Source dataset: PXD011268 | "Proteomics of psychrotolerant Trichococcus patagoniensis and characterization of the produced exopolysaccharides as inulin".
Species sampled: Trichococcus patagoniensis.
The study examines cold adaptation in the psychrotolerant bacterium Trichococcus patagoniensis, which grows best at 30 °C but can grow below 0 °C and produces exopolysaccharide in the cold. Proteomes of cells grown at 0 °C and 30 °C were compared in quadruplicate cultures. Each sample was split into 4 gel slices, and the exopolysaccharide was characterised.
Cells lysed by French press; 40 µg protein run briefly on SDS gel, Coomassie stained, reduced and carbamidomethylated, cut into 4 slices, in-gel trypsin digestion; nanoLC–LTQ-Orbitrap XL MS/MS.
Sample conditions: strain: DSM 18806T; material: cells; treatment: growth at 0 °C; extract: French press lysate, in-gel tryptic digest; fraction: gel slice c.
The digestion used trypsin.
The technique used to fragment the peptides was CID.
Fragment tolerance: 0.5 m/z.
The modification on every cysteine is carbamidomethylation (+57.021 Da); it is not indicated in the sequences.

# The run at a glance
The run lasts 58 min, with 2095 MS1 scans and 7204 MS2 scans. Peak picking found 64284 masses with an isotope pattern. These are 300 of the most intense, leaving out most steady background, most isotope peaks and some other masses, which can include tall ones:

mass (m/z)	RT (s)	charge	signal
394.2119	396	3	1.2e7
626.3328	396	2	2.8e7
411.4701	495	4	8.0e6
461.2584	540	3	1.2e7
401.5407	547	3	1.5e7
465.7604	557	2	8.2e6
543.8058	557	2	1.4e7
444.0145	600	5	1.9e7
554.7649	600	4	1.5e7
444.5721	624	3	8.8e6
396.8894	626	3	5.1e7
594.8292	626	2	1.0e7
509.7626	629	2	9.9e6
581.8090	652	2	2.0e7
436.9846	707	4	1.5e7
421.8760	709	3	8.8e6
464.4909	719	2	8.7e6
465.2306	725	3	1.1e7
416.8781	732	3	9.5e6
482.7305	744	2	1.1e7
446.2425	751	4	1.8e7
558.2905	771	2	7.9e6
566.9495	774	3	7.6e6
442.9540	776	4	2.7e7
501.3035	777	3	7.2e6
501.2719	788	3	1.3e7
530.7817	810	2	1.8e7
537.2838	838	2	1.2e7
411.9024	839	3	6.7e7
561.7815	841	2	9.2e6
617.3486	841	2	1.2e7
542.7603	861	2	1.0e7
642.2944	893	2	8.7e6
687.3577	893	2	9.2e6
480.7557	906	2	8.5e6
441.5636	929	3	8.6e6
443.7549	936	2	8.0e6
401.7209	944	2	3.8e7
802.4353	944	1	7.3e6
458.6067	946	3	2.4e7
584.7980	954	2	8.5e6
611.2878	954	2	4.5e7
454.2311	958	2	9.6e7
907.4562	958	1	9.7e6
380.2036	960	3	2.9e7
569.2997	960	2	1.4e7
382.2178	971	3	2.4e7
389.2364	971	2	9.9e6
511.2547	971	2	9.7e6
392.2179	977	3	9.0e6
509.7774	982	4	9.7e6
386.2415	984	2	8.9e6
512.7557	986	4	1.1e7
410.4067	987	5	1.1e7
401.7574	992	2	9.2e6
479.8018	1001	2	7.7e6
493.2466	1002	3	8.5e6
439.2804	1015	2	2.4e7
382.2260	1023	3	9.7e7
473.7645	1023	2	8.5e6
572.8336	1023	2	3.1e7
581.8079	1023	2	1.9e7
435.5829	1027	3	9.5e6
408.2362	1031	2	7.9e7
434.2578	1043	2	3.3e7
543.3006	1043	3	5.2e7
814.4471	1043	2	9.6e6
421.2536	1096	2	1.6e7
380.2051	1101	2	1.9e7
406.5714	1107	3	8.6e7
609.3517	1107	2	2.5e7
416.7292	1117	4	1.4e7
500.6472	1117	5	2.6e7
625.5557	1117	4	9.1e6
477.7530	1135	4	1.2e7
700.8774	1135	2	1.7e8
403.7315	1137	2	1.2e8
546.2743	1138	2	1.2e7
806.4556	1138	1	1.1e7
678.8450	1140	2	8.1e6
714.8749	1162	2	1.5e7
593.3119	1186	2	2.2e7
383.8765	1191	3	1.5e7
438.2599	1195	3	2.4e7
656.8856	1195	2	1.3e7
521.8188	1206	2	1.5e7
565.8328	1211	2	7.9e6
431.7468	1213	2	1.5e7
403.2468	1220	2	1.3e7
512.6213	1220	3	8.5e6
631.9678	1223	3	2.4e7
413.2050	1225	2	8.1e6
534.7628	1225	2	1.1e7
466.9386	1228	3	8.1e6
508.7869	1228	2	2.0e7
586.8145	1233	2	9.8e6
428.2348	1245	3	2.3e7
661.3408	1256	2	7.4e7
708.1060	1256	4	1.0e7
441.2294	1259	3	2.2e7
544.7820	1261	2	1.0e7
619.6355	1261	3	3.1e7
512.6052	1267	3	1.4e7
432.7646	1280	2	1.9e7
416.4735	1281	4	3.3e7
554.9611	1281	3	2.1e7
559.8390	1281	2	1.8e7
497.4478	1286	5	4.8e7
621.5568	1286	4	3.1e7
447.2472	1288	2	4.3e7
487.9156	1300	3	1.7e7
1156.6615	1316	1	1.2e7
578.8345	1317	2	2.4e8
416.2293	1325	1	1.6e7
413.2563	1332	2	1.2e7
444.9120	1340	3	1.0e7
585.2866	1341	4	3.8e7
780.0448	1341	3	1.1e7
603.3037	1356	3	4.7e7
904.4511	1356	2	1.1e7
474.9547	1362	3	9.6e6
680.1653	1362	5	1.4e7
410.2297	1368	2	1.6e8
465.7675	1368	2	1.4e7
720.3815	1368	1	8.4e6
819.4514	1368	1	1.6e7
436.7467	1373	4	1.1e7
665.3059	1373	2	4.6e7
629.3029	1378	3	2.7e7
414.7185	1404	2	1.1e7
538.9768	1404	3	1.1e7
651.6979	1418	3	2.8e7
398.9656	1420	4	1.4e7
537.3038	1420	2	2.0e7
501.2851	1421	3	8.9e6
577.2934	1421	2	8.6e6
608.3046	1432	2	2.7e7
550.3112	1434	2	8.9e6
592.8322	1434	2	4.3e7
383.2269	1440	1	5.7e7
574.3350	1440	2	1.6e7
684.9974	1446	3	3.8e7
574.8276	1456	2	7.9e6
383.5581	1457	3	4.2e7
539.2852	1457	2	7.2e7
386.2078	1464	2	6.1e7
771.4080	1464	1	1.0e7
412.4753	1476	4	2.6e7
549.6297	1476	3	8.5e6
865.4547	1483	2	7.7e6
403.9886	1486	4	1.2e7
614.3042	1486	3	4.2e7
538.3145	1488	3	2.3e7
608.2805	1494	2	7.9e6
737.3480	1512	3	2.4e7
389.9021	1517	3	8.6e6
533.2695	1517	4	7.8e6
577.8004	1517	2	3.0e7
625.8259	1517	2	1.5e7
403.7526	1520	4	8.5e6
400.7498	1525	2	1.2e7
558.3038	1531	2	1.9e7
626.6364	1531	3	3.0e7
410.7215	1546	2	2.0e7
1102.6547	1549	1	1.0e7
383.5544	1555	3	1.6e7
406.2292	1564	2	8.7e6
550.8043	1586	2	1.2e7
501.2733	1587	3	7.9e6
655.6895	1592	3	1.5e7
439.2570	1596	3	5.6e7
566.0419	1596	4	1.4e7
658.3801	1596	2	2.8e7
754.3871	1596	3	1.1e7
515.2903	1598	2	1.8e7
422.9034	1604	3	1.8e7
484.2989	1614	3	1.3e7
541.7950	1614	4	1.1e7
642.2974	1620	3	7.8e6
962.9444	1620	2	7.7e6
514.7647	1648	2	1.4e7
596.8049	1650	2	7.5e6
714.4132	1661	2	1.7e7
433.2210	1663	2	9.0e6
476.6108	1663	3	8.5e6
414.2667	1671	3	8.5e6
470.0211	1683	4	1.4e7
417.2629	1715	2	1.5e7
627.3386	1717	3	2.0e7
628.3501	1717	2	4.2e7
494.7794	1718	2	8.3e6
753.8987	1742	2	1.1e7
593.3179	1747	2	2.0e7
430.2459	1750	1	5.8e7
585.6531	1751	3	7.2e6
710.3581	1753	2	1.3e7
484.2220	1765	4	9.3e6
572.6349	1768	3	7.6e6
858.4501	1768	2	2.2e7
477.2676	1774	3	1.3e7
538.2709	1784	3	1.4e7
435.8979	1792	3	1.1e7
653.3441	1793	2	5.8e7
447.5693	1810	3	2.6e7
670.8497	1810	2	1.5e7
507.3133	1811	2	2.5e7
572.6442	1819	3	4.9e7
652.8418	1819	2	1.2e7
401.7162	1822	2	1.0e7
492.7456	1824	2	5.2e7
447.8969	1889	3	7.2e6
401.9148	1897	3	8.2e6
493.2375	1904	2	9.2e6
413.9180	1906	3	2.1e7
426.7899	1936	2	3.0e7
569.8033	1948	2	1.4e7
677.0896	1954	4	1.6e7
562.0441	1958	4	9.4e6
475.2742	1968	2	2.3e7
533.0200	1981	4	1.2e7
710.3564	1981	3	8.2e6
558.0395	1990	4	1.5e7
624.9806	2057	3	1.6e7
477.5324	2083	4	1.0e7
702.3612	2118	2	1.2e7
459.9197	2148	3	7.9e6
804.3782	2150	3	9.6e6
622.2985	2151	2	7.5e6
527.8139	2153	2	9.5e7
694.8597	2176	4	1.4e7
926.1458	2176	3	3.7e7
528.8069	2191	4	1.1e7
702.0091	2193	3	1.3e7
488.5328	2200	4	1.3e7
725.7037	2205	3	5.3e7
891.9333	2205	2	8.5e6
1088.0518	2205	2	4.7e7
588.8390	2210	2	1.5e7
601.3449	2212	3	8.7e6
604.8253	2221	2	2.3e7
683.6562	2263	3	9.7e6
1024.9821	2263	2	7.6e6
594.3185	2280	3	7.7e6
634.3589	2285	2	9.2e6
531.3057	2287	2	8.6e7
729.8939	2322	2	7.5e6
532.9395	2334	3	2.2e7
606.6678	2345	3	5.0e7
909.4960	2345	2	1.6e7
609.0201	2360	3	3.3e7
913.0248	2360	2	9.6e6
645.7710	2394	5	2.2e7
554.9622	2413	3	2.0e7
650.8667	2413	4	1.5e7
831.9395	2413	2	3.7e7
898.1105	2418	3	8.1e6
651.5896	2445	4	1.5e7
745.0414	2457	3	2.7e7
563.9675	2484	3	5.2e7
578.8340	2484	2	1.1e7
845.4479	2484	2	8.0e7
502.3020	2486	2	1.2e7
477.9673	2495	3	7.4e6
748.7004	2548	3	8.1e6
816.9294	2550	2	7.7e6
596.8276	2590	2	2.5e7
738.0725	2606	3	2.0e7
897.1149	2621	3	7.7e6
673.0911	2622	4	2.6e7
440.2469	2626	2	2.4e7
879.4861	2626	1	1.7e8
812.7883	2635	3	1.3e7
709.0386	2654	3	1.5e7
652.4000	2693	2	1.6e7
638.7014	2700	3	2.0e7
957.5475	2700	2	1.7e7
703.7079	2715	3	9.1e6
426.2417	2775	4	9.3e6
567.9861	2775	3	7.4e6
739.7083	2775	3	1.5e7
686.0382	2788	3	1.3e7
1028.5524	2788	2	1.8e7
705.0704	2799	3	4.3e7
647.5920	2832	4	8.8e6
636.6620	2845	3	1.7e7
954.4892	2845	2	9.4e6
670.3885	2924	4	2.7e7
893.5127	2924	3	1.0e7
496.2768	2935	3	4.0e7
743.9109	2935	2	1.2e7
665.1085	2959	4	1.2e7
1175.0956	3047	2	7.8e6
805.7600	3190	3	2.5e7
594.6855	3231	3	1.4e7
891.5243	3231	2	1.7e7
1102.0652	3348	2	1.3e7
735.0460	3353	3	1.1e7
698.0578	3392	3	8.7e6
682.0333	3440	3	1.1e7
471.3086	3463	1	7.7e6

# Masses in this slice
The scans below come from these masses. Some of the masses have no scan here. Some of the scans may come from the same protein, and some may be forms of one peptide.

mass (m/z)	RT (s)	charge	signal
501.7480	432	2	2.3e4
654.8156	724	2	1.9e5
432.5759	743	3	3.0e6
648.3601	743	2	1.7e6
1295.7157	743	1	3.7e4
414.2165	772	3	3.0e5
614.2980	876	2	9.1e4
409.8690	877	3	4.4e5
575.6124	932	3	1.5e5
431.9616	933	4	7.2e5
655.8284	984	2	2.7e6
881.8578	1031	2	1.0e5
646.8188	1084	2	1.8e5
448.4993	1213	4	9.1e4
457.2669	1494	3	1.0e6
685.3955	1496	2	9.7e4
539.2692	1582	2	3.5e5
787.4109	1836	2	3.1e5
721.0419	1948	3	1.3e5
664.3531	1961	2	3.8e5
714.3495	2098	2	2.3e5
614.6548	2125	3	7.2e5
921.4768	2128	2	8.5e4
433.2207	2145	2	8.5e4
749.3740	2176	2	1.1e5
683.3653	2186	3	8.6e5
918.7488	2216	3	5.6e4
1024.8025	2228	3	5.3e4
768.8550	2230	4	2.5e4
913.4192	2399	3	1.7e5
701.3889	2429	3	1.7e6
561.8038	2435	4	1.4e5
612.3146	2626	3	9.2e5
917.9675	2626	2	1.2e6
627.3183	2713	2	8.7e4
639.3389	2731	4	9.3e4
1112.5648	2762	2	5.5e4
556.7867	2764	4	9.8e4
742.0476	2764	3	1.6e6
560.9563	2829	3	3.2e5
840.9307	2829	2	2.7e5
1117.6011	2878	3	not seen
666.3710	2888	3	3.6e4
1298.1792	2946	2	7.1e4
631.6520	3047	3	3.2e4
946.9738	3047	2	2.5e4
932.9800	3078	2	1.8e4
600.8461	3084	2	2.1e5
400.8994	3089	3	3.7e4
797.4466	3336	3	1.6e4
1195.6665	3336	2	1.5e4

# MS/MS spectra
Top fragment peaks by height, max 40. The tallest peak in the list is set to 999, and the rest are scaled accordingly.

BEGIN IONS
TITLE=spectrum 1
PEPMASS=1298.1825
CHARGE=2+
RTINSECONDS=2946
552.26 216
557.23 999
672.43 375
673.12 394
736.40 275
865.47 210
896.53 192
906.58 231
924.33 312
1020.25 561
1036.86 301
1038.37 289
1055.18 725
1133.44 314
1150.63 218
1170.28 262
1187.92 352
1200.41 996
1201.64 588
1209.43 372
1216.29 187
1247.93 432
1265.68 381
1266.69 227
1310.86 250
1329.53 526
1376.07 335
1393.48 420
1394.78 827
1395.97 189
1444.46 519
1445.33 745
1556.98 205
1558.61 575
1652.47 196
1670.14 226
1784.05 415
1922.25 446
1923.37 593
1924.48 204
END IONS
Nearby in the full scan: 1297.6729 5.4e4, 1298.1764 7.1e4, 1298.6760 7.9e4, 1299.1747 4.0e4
Fragment matches: no ion series assigned
Top hit: no peptide assigned

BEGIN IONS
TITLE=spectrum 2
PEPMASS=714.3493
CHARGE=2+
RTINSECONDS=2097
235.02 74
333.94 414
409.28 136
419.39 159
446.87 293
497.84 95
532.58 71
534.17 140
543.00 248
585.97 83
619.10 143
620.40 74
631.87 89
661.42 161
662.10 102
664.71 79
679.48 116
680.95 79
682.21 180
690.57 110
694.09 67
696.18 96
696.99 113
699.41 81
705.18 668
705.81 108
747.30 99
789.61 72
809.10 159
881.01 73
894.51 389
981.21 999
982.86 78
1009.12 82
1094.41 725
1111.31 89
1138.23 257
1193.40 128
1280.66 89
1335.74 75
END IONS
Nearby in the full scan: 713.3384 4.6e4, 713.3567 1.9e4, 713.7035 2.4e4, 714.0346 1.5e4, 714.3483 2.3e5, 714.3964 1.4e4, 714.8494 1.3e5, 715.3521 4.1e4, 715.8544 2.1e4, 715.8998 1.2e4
Fragment matches: y5 (619.10), y6 +Q (747.30), y7 +F (894.51), y8 +S (981.21), y9 +I (1094.41), y10 +V (1193.40), y11 +S (1280.66), b2 +M(+15.99)S (235.02), b3 +V (333.94), b4 +I (446.87), b5 +S (534.17), b6 +F (680.95), b7 +Q (809.10), b9 +SL (1009.12), b10 +E (1138.23), y11-H2O²⁺ (631.87), parent-H2O²⁺ (705.18)
Top hit: M(+15.99)SVISFQSLEDR
Match probability: 99%
Lower-ranked matches: none close

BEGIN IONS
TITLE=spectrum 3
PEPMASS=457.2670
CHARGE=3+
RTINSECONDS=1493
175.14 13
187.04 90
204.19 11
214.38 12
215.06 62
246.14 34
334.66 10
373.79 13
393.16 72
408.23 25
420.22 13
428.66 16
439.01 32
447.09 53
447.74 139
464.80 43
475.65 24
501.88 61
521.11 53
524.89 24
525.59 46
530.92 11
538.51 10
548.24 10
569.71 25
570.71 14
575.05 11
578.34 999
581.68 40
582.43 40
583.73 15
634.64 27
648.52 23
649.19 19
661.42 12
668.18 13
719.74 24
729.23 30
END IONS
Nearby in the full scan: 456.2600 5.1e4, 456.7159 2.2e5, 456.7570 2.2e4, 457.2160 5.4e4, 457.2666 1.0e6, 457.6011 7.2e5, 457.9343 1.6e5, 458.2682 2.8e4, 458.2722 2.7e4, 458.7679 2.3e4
Fragment matches: y7²⁺ (408.23), y8²⁺ +L (464.80), y10²⁺ +NL (578.34), b2 +TI (215.06), y2-NH3 or a2 (187.04)
Top hit: TINLLQRPTEGK
Match probability: 99%
Lower-ranked matches: none close

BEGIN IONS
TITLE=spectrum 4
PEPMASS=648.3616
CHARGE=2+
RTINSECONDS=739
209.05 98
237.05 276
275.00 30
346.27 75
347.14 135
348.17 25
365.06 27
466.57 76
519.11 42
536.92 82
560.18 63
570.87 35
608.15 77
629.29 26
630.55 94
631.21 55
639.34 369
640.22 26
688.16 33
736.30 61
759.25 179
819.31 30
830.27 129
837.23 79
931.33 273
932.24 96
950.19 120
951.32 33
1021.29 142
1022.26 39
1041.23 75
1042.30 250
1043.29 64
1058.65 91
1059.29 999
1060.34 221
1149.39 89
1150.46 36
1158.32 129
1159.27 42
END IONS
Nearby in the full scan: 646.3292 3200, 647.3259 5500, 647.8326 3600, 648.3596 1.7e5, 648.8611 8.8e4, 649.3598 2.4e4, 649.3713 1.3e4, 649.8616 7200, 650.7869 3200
Fragment matches: y2 +QK (275.00), y3 +A (346.27), y5 +TL (560.18), y6 +Q (688.16), y7 +A (759.25), y8 +A (830.27), y9 +T (931.33), y10 +Q (1059.29), y11 +V (1158.32), b2 +HV (237.05), b3 +Q (365.06), b5 +TA (536.92), b6 +A (608.15), b7 +Q (736.30), b8 +T (837.23), b9 +L (950.19), b10 +A (1021.29), b11 +Q (1149.39), y10-NH3 (1042.30), b3-H2O (347.14), b5-H2O (519.11), b8-H2O (819.31), a2 (209.05), parent-H2O²⁺ (639.34), b9+i (951.32), b10+i (1022.26), y10-NH3+i (1043.29), y10+i (1060.34), b11+i (1150.46), y11+i (1159.27)
Top hit: HVQTAAQTLAQK
Match probability: 99%
Lower-ranked matches: none close

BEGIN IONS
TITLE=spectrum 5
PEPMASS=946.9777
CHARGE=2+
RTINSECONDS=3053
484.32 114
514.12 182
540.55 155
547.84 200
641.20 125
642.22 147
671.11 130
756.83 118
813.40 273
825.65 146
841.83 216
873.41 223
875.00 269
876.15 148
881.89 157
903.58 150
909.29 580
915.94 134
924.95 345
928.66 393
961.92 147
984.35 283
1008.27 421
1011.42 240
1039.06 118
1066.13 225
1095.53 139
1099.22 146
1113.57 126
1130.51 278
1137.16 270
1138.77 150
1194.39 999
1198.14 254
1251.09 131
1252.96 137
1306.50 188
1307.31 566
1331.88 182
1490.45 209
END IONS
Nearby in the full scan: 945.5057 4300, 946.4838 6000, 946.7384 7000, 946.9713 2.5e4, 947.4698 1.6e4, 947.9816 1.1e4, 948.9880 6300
Fragment matches: y4 (547.84), y7 +DVM(+15.99) (909.29), y8 +V (1008.27), y9 +E (1137.16), y10 +G (1194.39), y11 +I (1307.31), y14²⁺ +DDI (825.65), b9 (984.35), b10 +D (1099.22), b11 +V (1198.14), a6 (671.11)
Top hit: EIDDIIGEVDVM(+15.99)M(+15.99)LLR
Match probability: 99%
Lower-ranked matches: none close

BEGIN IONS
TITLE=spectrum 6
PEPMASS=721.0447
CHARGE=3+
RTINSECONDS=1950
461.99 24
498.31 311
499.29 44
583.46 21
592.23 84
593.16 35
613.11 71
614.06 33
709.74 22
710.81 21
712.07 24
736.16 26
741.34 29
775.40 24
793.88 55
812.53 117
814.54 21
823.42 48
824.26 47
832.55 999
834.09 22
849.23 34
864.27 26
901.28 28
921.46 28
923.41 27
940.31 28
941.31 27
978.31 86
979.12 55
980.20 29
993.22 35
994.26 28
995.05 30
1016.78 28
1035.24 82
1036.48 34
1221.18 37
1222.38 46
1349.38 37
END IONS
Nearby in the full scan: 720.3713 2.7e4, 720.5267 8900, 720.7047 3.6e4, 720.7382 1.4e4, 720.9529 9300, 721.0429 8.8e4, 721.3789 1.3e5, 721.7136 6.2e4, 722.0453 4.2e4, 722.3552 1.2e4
Fragment matches: y4 (498.31), y5 +D (613.11), y6 +K (741.34), y7 +A (812.53), y8 +Q (940.31), y10²⁺ +GW (592.23), y16²⁺ (921.46), b6 (736.16), b7 +L (849.23), b8 +E (978.31), b9 +G (1035.24), b10 +W (1221.18), b11 +Q (1349.38), b14²⁺ +AKD (832.55), y8-NH3 (923.41), y4+i (499.29), y5+i (614.06), b8+i (979.12)
Top hit: YRDTAELEGWQAKDPLIR
Match probability: 99%
Lower-ranked matches: none close

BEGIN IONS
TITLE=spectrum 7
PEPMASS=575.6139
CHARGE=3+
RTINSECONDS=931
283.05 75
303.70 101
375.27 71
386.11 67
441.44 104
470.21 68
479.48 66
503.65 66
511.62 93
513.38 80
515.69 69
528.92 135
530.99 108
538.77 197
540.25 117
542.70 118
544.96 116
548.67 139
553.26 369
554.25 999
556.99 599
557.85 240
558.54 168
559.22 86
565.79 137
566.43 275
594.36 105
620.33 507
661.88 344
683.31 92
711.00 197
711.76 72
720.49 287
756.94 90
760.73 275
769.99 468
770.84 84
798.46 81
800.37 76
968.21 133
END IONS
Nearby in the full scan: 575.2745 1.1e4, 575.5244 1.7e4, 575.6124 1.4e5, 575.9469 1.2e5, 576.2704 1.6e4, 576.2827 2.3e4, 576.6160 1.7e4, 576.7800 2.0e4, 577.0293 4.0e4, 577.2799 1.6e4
Fragment matches: y5 (620.33), y8²⁺ +AEH (479.48), y9²⁺ +V (528.92), y11²⁺ +HE (661.88), y13²⁺ +VV (760.73), y14³⁺ +M(+15.99) (556.99), b5 (540.25), b9 (968.21), b10²⁺ +H (553.26), y8-H2O²⁺ (470.21), b4-NH3 (386.11)
Top hit: GM(+15.99)VVHEVAEHPSNFR
Match probability: 99%
Lower-ranked matches: none close

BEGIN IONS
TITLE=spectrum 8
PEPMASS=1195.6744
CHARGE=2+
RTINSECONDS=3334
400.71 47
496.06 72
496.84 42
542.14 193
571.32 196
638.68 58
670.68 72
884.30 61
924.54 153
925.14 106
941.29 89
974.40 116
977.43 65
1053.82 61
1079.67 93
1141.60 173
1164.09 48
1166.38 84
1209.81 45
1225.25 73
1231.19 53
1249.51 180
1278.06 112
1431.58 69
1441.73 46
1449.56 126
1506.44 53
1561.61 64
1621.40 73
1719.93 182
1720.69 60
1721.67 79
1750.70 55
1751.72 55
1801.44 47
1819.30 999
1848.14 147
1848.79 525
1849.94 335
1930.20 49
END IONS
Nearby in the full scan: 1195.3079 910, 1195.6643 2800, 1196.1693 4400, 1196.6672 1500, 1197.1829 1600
Fragment matches: y8 (884.30), y9 +G (941.29), y11 +EA (1141.60), y18 (1848.79), y18²⁺ (925.14), y19²⁺ +V (974.40), b5 (542.14), b12 (1249.51), b14 +EA (1449.56), b15 +G (1506.44), y15-H2O (1561.61), b14-H2O (1431.58), y5 or y11²⁺ (571.32), y18+i (1849.94)
Top hit: SELLVPGDIIVLEAGDVVPADIR
Match probability: 90%
Lower-ranked matches: none close

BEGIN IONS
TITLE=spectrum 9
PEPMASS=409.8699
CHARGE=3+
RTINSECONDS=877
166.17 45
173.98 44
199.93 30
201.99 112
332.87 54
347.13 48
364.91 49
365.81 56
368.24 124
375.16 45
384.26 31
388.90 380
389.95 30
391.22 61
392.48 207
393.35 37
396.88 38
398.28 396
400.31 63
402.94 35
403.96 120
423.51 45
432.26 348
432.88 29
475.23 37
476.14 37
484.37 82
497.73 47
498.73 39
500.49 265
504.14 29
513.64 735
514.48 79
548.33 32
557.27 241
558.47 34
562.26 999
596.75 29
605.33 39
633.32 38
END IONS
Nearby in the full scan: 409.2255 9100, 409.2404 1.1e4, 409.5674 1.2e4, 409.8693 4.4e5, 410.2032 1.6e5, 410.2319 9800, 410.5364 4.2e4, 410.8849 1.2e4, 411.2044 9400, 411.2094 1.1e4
Fragment matches: y5²⁺ (332.87), y6²⁺ +A (368.24), y7²⁺ +Q (432.26), y8²⁺ +Y (513.64), y9²⁺ +S (557.27), b2 +NS (201.99), b3-H2O (347.13), b4-H2O (475.23), b4-NH3 (476.14), parent-H2O³⁺ (403.96)
Top hit: NSYQAGFERR
Match probability: 99%
Lower-ranked matches: none close

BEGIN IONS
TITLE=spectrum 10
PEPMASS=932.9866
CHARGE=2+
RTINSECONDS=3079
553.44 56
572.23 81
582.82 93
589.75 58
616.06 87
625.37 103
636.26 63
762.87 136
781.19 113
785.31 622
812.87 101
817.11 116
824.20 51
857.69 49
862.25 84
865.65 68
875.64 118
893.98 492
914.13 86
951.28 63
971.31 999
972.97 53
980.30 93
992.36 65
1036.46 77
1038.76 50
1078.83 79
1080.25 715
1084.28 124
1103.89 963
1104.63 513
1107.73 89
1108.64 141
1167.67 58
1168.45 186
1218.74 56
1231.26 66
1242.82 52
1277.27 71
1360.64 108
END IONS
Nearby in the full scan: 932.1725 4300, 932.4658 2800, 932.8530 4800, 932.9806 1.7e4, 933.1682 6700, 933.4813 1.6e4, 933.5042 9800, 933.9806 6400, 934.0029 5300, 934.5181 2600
Fragment matches: y8 (785.31), y9 +W (971.31), y10 +I (1084.28), y12 +EF (1360.64), b6 (781.19), b7 +I (893.98), b8 +W (1080.25), b5-H2O (616.06)
Top hit: EFVEEFIWPTLQAGAK
Match probability: 90%
Lower-ranked matches: none close

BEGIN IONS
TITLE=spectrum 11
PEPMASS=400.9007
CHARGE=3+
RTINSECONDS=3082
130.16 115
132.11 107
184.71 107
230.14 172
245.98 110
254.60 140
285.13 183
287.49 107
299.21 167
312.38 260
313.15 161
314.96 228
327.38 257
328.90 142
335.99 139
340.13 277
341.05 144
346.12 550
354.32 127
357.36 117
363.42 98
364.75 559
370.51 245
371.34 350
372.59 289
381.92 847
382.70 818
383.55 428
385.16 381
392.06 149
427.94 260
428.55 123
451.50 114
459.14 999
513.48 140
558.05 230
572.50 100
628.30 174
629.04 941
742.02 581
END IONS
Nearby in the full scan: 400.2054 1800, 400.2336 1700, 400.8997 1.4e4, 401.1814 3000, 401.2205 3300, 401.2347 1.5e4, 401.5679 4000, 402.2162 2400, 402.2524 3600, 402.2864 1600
Fragment matches: y3 +NGR (346.12), y4 +L (459.14), y4²⁺ (230.14), b5 (558.05), b6 +A (629.04), b6²⁺ (314.96), b7 +I (742.02), b7²⁺ (371.34), b8²⁺ +L (427.94), b10²⁺ +NG (513.48), y3-NH3 (328.90)
Top hit: MAILEAILNGR
Match probability: 90%
Lower-ranked matches: none close

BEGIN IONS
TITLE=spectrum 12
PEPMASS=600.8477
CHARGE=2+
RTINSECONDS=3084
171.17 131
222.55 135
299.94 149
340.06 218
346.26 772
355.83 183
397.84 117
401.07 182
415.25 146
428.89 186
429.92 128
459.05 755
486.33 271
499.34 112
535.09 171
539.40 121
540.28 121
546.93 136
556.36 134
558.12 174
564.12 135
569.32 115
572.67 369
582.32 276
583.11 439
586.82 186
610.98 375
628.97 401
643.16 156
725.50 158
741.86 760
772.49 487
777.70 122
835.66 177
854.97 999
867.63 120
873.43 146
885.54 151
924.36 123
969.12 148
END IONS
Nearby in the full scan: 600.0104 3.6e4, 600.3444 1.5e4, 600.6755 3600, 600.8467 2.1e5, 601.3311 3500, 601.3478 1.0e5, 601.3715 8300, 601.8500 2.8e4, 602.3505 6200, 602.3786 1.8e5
Same neutral mass as scan 11, at another charge and at about the same time. Shared peaks include scan 11's b5, b6, y3 and y4.
Fragment matches: y3 +NGR (346.26), y4 +L (459.05), y6 +AI (643.16), y7 +E (772.49), y8 +L (885.54), y10²⁺ +AI (535.09), b4 (428.89), b5 +E (558.12), b6 +A (628.97), a4 (401.07)
Top hit: MAILEAILNGR
Match probability: 99%
Lower-ranked matches: none close

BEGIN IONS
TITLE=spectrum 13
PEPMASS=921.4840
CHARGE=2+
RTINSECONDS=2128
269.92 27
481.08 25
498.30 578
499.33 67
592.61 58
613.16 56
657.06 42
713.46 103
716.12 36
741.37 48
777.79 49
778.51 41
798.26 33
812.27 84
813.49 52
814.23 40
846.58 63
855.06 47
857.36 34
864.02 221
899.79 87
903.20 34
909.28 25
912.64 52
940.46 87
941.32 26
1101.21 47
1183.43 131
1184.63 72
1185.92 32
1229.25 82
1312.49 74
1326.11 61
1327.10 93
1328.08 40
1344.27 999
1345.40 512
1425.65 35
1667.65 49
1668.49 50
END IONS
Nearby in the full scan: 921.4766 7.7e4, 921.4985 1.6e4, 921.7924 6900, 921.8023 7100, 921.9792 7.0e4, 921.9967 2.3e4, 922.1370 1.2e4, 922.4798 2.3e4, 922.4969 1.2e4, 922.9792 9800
Compared with scan 6, the neutral mass is about 319.16 Da lighter. Recurring here: scan 6's y4, y5, y6, y7 and y8. Shifted by that mass: that scan's b9 to 716.12 (b7 here).
Fragment matches: y4 (498.30), y5 +D (613.16), y6 +K (741.37), y7 +A (812.27), y8 +Q (940.46), y10 +GW (1183.43), y11 +E (1312.49), y12 +L (1425.65), y12²⁺ (713.46), y15²⁺ +TAE (864.02), b7 (716.12), b10 +WQA (1101.21), b11 +K (1229.25), b12 +D (1344.27), b15 +PLI (1667.65), y4-NH3 (481.08), y4+i (499.33), y8+i (941.32), b12+i (1345.40), b15+i (1668.49)
Top hit: DTAELEGWQAKDPLIR
Match probability: 99%
Lower-ranked matches: none close

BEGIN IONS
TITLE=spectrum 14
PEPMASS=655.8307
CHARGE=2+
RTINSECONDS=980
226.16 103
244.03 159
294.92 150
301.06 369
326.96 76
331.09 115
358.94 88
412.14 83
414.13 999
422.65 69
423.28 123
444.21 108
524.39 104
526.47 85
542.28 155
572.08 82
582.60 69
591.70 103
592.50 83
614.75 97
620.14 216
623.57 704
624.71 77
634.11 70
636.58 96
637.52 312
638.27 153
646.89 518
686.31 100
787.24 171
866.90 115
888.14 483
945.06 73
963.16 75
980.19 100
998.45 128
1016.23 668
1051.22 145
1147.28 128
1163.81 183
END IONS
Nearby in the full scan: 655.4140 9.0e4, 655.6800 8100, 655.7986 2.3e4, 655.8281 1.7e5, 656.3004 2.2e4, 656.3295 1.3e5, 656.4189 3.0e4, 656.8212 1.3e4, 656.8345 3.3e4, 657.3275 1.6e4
Fragment matches: y3 +ALK (331.09), y4 +I (444.21), y5 +Q (572.08), y6 +N (686.31), y7 +T (787.24), y8 +T (888.14), y9 +Q (1016.23), b2 +M(+15.99)M(+15.99) (294.92), b8 (980.19), b9 +A (1051.22), y9-H2O (998.45), b8-NH3 (963.16), b10-NH3 (1147.28), parent-H2O²⁺ (646.89)
Top hit: M(+15.99)M(+15.99)QTTNQIALK
Match probability: 99%
Lower-ranked matches: none close

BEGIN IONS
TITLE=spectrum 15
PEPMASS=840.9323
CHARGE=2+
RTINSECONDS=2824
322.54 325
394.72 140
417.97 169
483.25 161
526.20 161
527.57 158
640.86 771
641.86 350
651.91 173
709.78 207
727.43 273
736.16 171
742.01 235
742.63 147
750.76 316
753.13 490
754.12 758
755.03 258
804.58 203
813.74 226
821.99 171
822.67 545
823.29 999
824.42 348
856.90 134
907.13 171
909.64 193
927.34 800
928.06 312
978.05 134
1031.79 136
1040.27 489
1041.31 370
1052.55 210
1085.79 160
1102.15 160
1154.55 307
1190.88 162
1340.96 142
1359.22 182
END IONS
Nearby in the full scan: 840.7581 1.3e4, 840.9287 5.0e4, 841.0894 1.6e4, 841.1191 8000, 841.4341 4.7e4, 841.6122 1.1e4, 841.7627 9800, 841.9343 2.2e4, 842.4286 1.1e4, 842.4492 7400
Fragment matches: y5 (651.91), y6 +T (753.13), y8 +SS (927.34), y9 +L (1040.27), b6 (640.86), b7 +L (754.12), b9 +SS (928.06), b13 (1359.22), b7-H2O (736.16), b6+i (641.86), b7+i (755.03), y9+i (1041.31)
Top hit: IDIDALLSSTNTDFR
Match probability: 90%
Lower-ranked matches: none close

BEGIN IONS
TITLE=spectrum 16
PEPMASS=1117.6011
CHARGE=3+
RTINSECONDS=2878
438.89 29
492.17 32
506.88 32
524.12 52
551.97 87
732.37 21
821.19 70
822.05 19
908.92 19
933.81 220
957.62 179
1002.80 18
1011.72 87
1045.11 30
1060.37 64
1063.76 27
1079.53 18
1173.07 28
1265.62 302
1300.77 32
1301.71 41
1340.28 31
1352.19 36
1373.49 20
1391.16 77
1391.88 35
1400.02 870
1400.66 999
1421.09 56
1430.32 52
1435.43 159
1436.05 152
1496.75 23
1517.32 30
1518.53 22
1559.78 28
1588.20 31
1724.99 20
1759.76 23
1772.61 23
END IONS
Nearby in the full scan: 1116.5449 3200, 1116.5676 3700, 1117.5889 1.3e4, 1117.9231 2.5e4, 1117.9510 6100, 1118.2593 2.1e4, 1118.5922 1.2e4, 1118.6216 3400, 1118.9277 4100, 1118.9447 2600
Fragment matches: y4 (492.17), y14 (1559.78), y16 +SI (1759.76), y22²⁺ (1173.07), y24²⁺ +GQ (1265.62), y27²⁺ +PTA (1400.66), y27³⁺ (933.81), y28²⁺ +A (1435.43), y28³⁺ (957.62), y29²⁺ +Y (1517.32), y29³⁺ (1011.72), b5 (551.97), b8 +PTA (821.19), b28²⁺ (1430.32), y27-H2O²⁺ (1391.16), b28-H2O²⁺ (1421.09), a5 (524.12), b8+i (822.05)
Top hit: LGFYAPTAGQEASQLGSIAAIDKEDVLLPGYR
Match probability: 90%
Lower-ranked matches: none close

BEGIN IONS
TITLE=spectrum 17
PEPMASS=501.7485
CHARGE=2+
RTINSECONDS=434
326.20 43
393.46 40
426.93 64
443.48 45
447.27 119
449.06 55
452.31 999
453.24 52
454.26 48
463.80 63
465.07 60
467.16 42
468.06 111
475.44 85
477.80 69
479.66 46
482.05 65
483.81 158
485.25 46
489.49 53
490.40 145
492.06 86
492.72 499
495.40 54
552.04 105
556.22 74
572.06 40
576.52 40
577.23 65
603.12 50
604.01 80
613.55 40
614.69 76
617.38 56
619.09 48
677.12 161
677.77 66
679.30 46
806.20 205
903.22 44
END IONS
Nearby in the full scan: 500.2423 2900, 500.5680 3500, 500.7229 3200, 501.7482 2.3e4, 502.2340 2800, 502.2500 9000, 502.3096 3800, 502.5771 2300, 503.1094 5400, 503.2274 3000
Fragment matches: y4 (447.27), y6 +TE (677.12), y7 +E (806.20), y8 +P (903.22), y8²⁺ (452.31), b3 +VPE (326.20), b5 +TE (556.22), parent-H2O²⁺ (492.72)
Top hit: VPETESQGR
Match probability: 99%
Lower-ranked matches: none close

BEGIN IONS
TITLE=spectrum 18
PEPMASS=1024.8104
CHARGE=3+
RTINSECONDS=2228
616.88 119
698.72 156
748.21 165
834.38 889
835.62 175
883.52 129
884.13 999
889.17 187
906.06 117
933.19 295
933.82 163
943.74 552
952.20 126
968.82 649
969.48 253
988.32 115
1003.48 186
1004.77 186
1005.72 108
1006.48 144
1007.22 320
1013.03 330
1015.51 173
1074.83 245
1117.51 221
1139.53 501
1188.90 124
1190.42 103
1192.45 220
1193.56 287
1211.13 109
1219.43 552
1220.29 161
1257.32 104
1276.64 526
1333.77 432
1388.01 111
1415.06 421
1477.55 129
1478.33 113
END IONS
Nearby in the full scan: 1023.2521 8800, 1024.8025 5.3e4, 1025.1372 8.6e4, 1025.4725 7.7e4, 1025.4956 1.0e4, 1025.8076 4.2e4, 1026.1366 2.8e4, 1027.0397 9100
Fragment matches: y13²⁺ (748.21), y15²⁺ +GD (834.38), y16²⁺ +V (884.13), y17²⁺ +V (933.82), y18²⁺ +A (968.82), y21²⁺ +EVI (1139.53), y22²⁺ +C (1219.43), y23²⁺ +N (1276.64), y24²⁺ +N (1333.77), y25²⁺ +Y (1415.06), y25³⁺ (943.74), y10-H2O (1193.56), b10-NH3 (1190.42), b20²⁺ or y20²⁺ (1074.83)
Top hit: ENYNNCEVIAVVGDVGQGDDYSRLEEK
Match probability: 99%
Lower-ranked matches: none close

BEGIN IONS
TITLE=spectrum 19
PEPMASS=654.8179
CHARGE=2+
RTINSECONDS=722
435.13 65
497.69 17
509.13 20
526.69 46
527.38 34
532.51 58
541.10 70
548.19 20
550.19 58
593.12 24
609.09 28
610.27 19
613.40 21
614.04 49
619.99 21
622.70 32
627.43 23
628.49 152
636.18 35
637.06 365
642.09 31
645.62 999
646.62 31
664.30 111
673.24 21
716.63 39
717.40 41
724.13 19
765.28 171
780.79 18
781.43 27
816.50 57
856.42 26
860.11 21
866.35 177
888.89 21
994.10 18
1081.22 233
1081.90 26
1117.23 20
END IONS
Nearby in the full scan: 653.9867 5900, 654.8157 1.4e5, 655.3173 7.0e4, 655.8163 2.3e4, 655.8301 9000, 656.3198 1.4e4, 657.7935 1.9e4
Fragment matches: y3 +LM(+15.99)R (435.13), y4 +D (550.19), y5 +N (664.30), y6 +T (765.28), y7 +T (866.35), b8-H2O (856.42), parent-H2O²⁺ (645.62)
Top hit: QVSQTTNDLM(+15.99)R
Match probability: 99%
Lower-ranked matches: none close

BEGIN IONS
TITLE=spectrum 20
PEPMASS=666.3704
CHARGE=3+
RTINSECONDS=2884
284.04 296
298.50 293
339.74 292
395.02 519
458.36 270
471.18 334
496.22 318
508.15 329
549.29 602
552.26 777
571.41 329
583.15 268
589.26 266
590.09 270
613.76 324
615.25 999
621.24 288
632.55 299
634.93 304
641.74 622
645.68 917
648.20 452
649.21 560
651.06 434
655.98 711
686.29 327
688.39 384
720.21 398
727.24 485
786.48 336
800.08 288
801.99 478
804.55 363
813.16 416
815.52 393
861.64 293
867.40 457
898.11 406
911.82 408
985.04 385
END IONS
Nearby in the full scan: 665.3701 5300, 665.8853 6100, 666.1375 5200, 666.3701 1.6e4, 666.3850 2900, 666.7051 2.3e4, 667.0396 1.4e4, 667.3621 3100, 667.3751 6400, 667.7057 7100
Fragment matches: y6 (615.25), y7 +A (686.29), y16²⁺ (813.16), y18²⁺ +VA (898.11), b6 (583.15), b11²⁺ (549.29), b15²⁺ (727.24), b19²⁺ (911.82), b3-H2O (284.04)
Top hit: MAVAPITQDAVTLAANAALR
Match probability: 90%
Lower-ranked matches: none close

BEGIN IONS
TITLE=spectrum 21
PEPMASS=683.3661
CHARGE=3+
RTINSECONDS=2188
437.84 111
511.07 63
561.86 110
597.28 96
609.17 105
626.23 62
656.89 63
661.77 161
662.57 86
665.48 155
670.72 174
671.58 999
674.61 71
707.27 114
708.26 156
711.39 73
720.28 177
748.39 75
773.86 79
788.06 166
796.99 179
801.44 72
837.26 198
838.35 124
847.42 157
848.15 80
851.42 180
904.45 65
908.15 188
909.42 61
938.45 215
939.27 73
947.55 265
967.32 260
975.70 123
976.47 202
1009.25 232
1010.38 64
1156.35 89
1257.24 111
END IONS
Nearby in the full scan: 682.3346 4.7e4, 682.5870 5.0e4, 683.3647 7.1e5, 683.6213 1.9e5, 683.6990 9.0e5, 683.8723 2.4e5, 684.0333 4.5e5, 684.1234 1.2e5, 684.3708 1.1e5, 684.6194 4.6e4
Fragment matches: no ion series assigned
Top hit: none found

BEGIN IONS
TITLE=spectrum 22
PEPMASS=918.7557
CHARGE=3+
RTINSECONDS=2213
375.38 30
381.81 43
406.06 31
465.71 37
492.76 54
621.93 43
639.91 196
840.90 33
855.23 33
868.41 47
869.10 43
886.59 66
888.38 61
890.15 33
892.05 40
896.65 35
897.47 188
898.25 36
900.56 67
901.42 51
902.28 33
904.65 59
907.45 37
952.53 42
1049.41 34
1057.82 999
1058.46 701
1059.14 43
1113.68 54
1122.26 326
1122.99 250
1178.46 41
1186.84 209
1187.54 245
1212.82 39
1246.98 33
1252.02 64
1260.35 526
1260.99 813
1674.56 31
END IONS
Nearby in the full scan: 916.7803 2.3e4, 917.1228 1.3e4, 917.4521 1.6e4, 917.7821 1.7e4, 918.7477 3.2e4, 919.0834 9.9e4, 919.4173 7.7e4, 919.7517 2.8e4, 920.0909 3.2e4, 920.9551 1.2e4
Fragment matches: y7 (868.41), y14 (1674.56), y15²⁺ +T (888.38), y16²⁺ +Q (952.53), y18²⁺ +PN (1057.82), y19²⁺ +E (1122.26), y20²⁺ +E (1187.54), y21²⁺ +F (1260.99), b3 +SM(+15.99)F (381.81), b5 +EE (639.91), b5-H2O (621.93)
Top hit: SM(+15.99)FEEPNQTMAEQIAYYEAKETK
Match probability: 90%
Lower-ranked matches: none close

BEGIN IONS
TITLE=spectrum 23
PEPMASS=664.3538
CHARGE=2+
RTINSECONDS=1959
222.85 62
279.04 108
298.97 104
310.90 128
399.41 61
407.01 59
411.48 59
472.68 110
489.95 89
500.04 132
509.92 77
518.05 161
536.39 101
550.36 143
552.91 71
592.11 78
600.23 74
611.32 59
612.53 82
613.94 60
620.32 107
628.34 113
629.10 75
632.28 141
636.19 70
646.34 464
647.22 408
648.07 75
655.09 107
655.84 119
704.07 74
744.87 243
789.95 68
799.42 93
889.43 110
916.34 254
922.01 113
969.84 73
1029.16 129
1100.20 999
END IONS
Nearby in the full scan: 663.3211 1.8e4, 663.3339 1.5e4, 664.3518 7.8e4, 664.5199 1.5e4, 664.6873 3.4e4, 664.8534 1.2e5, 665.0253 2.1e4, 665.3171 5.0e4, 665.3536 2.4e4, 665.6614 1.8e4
Fragment matches: y5 (552.91), y8 +TDF (916.34), y9 +I (1029.16), y10 +A (1100.20), b3 +VQA (298.97), b6 +ITD (628.34), b6-NH3 (611.32), a6 (600.23), parent-H2O²⁺ (655.09)
Top hit: VQAITDFTAYAK
Match probability: 90%
Lower-ranked matches: none close

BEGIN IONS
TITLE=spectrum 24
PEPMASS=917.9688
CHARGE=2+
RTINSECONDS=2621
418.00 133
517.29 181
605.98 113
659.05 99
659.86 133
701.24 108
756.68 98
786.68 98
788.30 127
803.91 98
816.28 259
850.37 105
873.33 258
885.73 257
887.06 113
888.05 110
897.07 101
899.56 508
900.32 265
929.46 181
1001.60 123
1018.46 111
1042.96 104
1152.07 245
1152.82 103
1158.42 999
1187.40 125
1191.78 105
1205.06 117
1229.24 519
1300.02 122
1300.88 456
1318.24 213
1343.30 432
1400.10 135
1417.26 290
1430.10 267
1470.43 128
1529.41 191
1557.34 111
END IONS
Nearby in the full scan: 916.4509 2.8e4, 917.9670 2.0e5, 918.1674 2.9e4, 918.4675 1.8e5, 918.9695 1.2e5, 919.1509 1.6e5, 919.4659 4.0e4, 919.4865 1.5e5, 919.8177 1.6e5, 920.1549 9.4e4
Fragment matches: y4 (418.00), y7 +AIV (701.24), y8 +D (816.28), y9 +L (929.46), y11 +DN (1158.42), y12 +A (1229.24), y13 +N (1343.30), y15 +VS (1529.41), b6 (605.98), b12 (1205.06), b13 +I (1318.24), b14 +V (1417.26), b7-H2O (659.05), b7-NH3 (659.86), b15-H2O (1470.43), b16-H2O (1557.34)
Top hit: GTM(+15.99)VSNADNLDAIVASLK
Match probability: 99%
Lower-ranked matches: none close

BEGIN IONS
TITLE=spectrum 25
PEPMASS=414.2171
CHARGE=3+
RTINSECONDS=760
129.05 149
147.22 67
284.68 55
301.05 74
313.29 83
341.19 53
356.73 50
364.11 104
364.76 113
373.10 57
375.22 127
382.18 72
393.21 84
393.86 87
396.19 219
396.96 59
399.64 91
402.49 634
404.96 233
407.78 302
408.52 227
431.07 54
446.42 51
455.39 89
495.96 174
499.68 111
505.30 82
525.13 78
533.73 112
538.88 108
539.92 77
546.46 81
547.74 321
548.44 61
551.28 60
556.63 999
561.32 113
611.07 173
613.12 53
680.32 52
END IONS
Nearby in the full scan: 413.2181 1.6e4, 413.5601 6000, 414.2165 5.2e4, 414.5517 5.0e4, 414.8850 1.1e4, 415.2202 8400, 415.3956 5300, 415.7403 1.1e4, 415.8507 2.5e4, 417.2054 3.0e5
Fragment matches: no ion series assigned
Top hit: unknown

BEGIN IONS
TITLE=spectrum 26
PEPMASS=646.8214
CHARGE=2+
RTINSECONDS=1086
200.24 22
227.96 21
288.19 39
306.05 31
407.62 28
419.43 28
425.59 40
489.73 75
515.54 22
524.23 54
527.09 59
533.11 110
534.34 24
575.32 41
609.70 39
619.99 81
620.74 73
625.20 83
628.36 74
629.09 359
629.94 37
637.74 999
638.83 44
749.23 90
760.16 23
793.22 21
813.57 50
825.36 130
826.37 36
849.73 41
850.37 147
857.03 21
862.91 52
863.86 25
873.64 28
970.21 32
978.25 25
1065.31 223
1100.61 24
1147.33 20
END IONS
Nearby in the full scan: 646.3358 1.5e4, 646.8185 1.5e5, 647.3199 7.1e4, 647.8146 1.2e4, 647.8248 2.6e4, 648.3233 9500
Fragment matches: y2 +MR (306.05), y6 (749.23), y7 +T (850.37), y7²⁺ (425.59), y8 +Q (978.25), y8²⁺ (489.73), y9 +S (1065.31), y9²⁺ (533.11), b2 +QV (227.96), y2-H2O (288.19), b5-NH3 (527.09), b9-NH3 (970.21), a2 (200.24), parent-H2O²⁺ (637.74)
Top hit: QVSQTTNDLMR
Match probability: 99%
Lower-ranked matches: none close

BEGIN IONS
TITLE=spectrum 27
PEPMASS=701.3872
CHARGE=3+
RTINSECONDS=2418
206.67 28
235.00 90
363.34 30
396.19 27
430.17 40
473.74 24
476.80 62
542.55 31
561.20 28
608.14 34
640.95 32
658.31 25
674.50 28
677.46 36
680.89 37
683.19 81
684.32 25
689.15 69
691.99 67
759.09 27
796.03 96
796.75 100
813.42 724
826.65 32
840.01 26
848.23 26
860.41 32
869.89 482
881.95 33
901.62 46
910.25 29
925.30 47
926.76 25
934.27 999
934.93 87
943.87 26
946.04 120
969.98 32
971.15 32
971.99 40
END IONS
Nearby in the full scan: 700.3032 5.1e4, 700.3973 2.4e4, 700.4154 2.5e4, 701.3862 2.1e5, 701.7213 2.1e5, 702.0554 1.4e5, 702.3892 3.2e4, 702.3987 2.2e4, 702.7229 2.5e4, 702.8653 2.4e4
Fragment matches: y14²⁺ (813.42), y15²⁺ +L (869.89), y16²⁺ +E (934.27), b2 +AY (235.00)
Top hit: AYELPVDEIQLNSIKEIK
Match probability: 60%
Lower-ranked matches: none close

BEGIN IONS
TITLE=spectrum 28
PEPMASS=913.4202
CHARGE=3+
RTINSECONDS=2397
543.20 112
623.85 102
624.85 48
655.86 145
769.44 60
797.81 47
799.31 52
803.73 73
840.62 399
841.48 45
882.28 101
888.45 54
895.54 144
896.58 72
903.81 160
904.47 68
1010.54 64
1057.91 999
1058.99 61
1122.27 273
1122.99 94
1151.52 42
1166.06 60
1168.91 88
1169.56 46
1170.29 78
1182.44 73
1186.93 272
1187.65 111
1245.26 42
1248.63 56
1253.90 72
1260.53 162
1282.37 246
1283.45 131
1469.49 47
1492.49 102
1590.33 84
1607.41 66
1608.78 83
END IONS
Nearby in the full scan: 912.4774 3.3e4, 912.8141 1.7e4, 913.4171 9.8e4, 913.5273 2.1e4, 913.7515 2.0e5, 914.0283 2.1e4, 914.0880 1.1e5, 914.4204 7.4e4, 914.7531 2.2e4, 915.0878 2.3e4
Against scan 22, the neutral mass is about 16.01 Da lighter. Recurring here: scan 22's y15²⁺, y18²⁺, y19²⁺ and y21²⁺.
Fragment matches: y15²⁺ (888.45), y18²⁺ +PNQ (1057.91), y19²⁺ +E (1122.27), y20²⁺ +E (1186.93), y21²⁺ +F (1260.53), y21³⁺ (840.62), b11-H2O (1248.63)
Top hit: SMFEEPNQTMAEQIAYYEAKETK
Match probability: 60%
Lower-ranked matches: none close

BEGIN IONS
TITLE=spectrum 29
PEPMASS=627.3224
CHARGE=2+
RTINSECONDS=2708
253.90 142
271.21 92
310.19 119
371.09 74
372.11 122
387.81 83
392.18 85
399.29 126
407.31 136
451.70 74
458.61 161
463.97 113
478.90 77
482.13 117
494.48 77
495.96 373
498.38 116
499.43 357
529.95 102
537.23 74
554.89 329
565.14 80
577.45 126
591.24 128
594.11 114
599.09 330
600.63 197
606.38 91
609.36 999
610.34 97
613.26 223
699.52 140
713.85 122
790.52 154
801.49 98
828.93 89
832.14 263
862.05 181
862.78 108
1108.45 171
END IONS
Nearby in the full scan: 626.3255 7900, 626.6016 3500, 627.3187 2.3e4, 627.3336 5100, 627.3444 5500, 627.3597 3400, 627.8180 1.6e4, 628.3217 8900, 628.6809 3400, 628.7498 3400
Fragment matches: no ion series assigned
Top hit: unidentified

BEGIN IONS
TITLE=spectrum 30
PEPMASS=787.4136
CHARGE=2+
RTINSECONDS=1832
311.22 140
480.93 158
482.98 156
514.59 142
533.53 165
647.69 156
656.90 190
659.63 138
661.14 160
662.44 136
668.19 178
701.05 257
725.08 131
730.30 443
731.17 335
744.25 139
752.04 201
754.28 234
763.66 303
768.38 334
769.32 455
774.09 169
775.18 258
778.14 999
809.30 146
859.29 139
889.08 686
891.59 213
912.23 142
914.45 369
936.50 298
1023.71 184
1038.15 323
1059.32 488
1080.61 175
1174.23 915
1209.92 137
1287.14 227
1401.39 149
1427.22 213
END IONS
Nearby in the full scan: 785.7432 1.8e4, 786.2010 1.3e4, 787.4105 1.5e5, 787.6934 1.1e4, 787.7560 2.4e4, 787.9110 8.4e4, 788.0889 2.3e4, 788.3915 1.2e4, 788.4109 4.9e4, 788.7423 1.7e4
Fragment matches: y7 (775.18), y8 +N (889.08), y10 +GL (1059.32), y11 +D (1174.23), y13 +NI (1401.39), y13²⁺ (701.05), b9 (912.23), b14 (1427.22), b7-NH3 (668.19), parent-H2O²⁺ (778.14)
Top hit: TANIDGLNIEATDVK
Match probability: 99%
Lower-ranked matches: none close

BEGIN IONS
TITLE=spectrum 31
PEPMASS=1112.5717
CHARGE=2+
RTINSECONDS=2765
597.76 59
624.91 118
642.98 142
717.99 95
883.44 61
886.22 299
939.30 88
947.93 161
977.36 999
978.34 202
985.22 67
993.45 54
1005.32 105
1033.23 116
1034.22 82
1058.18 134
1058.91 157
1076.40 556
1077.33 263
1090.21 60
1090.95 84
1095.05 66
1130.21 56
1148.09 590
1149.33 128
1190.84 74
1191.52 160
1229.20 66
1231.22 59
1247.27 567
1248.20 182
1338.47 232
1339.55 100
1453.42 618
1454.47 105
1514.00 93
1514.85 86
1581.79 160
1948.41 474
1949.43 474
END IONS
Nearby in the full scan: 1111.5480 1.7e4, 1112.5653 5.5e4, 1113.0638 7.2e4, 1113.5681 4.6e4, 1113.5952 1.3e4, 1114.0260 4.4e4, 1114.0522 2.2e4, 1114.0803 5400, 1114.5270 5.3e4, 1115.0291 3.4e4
Fragment matches: y9 (977.36), y10 +V (1076.40), y11 +D (1191.52), y12 +F (1338.47), y13 +D (1453.42), y14 +K (1581.79), y16²⁺ +AL (883.44), y17²⁺ +E (947.93), b6 (642.98), b8 +KD (886.22), b9 +F (1033.23), b10 +D (1148.09), b11 +V (1247.27), b10-H2O (1130.21), b11-H2O (1229.20), a9 or y18²⁺ (1005.32), y9+i (978.34), b9+i (1034.22), y10+i (1077.33), b11+i (1248.20), y12+i (1339.55), y13+i (1454.47)
Top hit: TLDEALKDFDVPGIYGVDTR
Match probability: 99%
Lower-ranked matches: none close

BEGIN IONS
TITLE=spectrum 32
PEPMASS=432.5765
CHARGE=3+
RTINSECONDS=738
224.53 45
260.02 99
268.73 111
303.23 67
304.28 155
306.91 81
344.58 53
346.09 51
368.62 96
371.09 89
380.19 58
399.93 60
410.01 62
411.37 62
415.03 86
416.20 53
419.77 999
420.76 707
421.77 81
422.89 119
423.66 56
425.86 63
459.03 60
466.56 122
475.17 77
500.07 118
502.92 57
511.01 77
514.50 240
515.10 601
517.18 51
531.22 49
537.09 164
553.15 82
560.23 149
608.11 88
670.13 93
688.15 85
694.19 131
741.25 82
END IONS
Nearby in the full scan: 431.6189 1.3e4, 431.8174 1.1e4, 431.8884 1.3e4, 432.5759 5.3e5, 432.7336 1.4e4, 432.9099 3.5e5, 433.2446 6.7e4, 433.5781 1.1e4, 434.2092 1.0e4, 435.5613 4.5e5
The same neutral mass as scan 4, at another charge and at about the same time. Recurring here: scan 4's b5, b6, y3, y5 and y6.
Fragment matches: y3 +AQK (346.09), y4 +L (459.03), y5 +T (560.23), y6 +Q (688.15), y6²⁺ (344.58), y7²⁺ +A (380.19), b5 (537.09), b6 +A (608.11), b7²⁺ +Q (368.62), y7-H2O (741.25), y7-H2O²⁺ (371.09), b8-H2O²⁺ (410.01), y9²⁺ or b9-H2O²⁺ (466.56)
Top hit: HVQTAAQTLAQK
Match probability: 99%
Lower-ranked matches: none close

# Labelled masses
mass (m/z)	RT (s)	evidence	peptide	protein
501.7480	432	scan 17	VPETESQGR	prfA
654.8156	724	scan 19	QVSQTTNDLM(+15.99)R	Uncharacterized protein YaaN involved in tellurite resistance (A0A2T5IR40)
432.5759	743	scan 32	HVQTAAQTLAQK	Pyruvate dehydrogenase E1 component subunit alpha (A0A2T5IRE5)
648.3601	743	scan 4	HVQTAAQTLAQK	Pyruvate dehydrogenase E1 component subunit alpha (A0A2T5IRE5)
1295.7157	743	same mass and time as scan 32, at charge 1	HVQTAAQTLAQK	Pyruvate dehydrogenase E1 component subunit alpha (A0A2T5IRE5)
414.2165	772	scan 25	no label	-
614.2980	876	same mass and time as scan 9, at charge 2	NSYQAGFERR	NADPH-glutathione reductase (A0A2T5IMX3)
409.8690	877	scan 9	NSYQAGFERR	NADPH-glutathione reductase (A0A2T5IMX3)
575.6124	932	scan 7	GM(+15.99)VVHEVAEHPSNFR	carA
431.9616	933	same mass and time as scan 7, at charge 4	GM(+15.99)VVHEVAEHPSNFR	carA
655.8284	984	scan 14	M(+15.99)M(+15.99)QTTNQIALK	pyrB
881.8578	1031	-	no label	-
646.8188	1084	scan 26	QVSQTTNDLMR	Uncharacterized protein YaaN involved in tellurite resistance (A0A2T5IR40)
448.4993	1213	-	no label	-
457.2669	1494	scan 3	TINLLQRPTEGK	D-methionine transport system ATP-binding protein (A0A2T5IF30)
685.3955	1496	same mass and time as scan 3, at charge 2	TINLLQRPTEGK	D-methionine transport system ATP-binding protein (A0A2T5IF30)
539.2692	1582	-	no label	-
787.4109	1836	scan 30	TANIDGLNIEATDVK	NADPH-glutathione reductase (A0A2T5IMX3)
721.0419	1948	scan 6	YRDTAELEGWQAKDPLIR	Pyruvate dehydrogenase E1 component subunit alpha (A0A2T5IRE5)
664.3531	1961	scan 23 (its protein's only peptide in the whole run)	VQAITDFTAYAK	DUF4015 domain-containing protein (A0A2T5IL52) (rests on one peptide)
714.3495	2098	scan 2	M(+15.99)SVISFQSLEDR	rsmH
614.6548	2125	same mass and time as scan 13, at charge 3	DTAELEGWQAKDPLIR	Pyruvate dehydrogenase E1 component subunit alpha (A0A2T5IRE5)
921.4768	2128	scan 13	DTAELEGWQAKDPLIR	Pyruvate dehydrogenase E1 component subunit alpha (A0A2T5IRE5)
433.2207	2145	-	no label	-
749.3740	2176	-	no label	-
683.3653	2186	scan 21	no label	-
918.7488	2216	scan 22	SM(+15.99)FEEPNQTMAEQIAYYEAKETK	Pyruvate dehydrogenase E1 component subunit alpha (A0A2T5IRE5)
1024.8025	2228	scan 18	ENYNNCEVIAVVGDVGQGDDYSRLEEK	argG
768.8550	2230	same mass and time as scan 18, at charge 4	ENYNNCEVIAVVGDVGQGDDYSRLEEK	argG
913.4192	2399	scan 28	SMFEEPNQTMAEQIAYYEAKETK (uncertain)	Pyruvate dehydrogenase E1 component subunit alpha (A0A2T5IRE5), if the peptide is right
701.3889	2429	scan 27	AYELPVDEIQLNSIKEIK (uncertain)	carA, if the peptide is right
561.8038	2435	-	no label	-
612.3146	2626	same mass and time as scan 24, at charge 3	GTM(+15.99)VSNADNLDAIVASLK	carA
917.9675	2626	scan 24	GTM(+15.99)VSNADNLDAIVASLK	carA
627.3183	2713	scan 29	no label	-
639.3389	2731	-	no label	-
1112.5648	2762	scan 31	TLDEALKDFDVPGIYGVDTR	carA
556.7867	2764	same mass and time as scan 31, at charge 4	TLDEALKDFDVPGIYGVDTR	carA
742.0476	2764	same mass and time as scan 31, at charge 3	TLDEALKDFDVPGIYGVDTR	carA
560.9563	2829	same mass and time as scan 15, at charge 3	IDIDALLSSTNTDFR	Pyruvate dehydrogenase E1 component subunit alpha (A0A2T5IRE5)
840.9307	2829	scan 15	IDIDALLSSTNTDFR	Pyruvate dehydrogenase E1 component subunit alpha (A0A2T5IRE5)
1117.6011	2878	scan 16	LGFYAPTAGQEASQLGSIAAIDKEDVLLPGYR	Pyruvate dehydrogenase E1 component subunit alpha (A0A2T5IRE5)
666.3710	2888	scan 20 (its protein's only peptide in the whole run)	MAVAPITQDAVTLAANAALR	Hydroxymethylglutaryl-CoA synthase (A0A2T5IDU4) (rests on one peptide)
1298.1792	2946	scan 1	no label	-
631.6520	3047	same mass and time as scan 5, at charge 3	EIDDIIGEVDVM(+15.99)M(+15.99)LLR	pyrB
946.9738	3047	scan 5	EIDDIIGEVDVM(+15.99)M(+15.99)LLR	pyrB
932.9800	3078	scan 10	EFVEEFIWPTLQAGAK	argG
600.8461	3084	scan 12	MAILEAILNGR	pyrB
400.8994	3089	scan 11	MAILEAILNGR	pyrB
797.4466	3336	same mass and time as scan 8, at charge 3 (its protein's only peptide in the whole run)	SELLVPGDIIVLEAGDVVPADIR	P-type Ca(2+) transporter (A0A2T5IMW7) (rests on one peptide)
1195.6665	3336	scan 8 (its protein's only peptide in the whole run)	SELLVPGDIIVLEAGDVVPADIR	P-type Ca(2+) transporter (A0A2T5IMW7) (rests on one peptide)

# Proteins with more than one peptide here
- Scans 4, 6, 13, 15, 16, 22 and 32: 6 peptides of Pyruvate dehydrogenase E1 component subunit alpha (C8U37_101217, A0A2T5IRE5). These scans cover residues 8-22, 73-104, 212-223, 282-299 and 347-369 of its 369 residues. Scan 28 may belong here too.
- Scans 5, 11, 12 and 14: 3 peptides of Aspartate carbamoyltransferase (pyrB, A0A2T5IL26). These scans cover residues 1-11, 210-225 and 299-309 of its 313 residues.
- Scans 7, 24 and 31: 3 peptides of Carbamoyl phosphate synthase small chain (carA, A0A2T5IN89). These scans cover residues 79-93, 97-116 and 130-147 of its 366 residues. Scan 27 may belong here too.
- Scans 9 and 30: 2 peptides of NADPH-glutathione reductase (C8U37_10558, A0A2T5IMX3). These scans cover residues 96-105 and 263-277 of its 449 residues.
- Scans 10 and 18: 2 peptides of Argininosuccinate synthase (argG, A0A2T5IMJ8). These scans cover residues 29-55 and 72-87 of its 419 residues.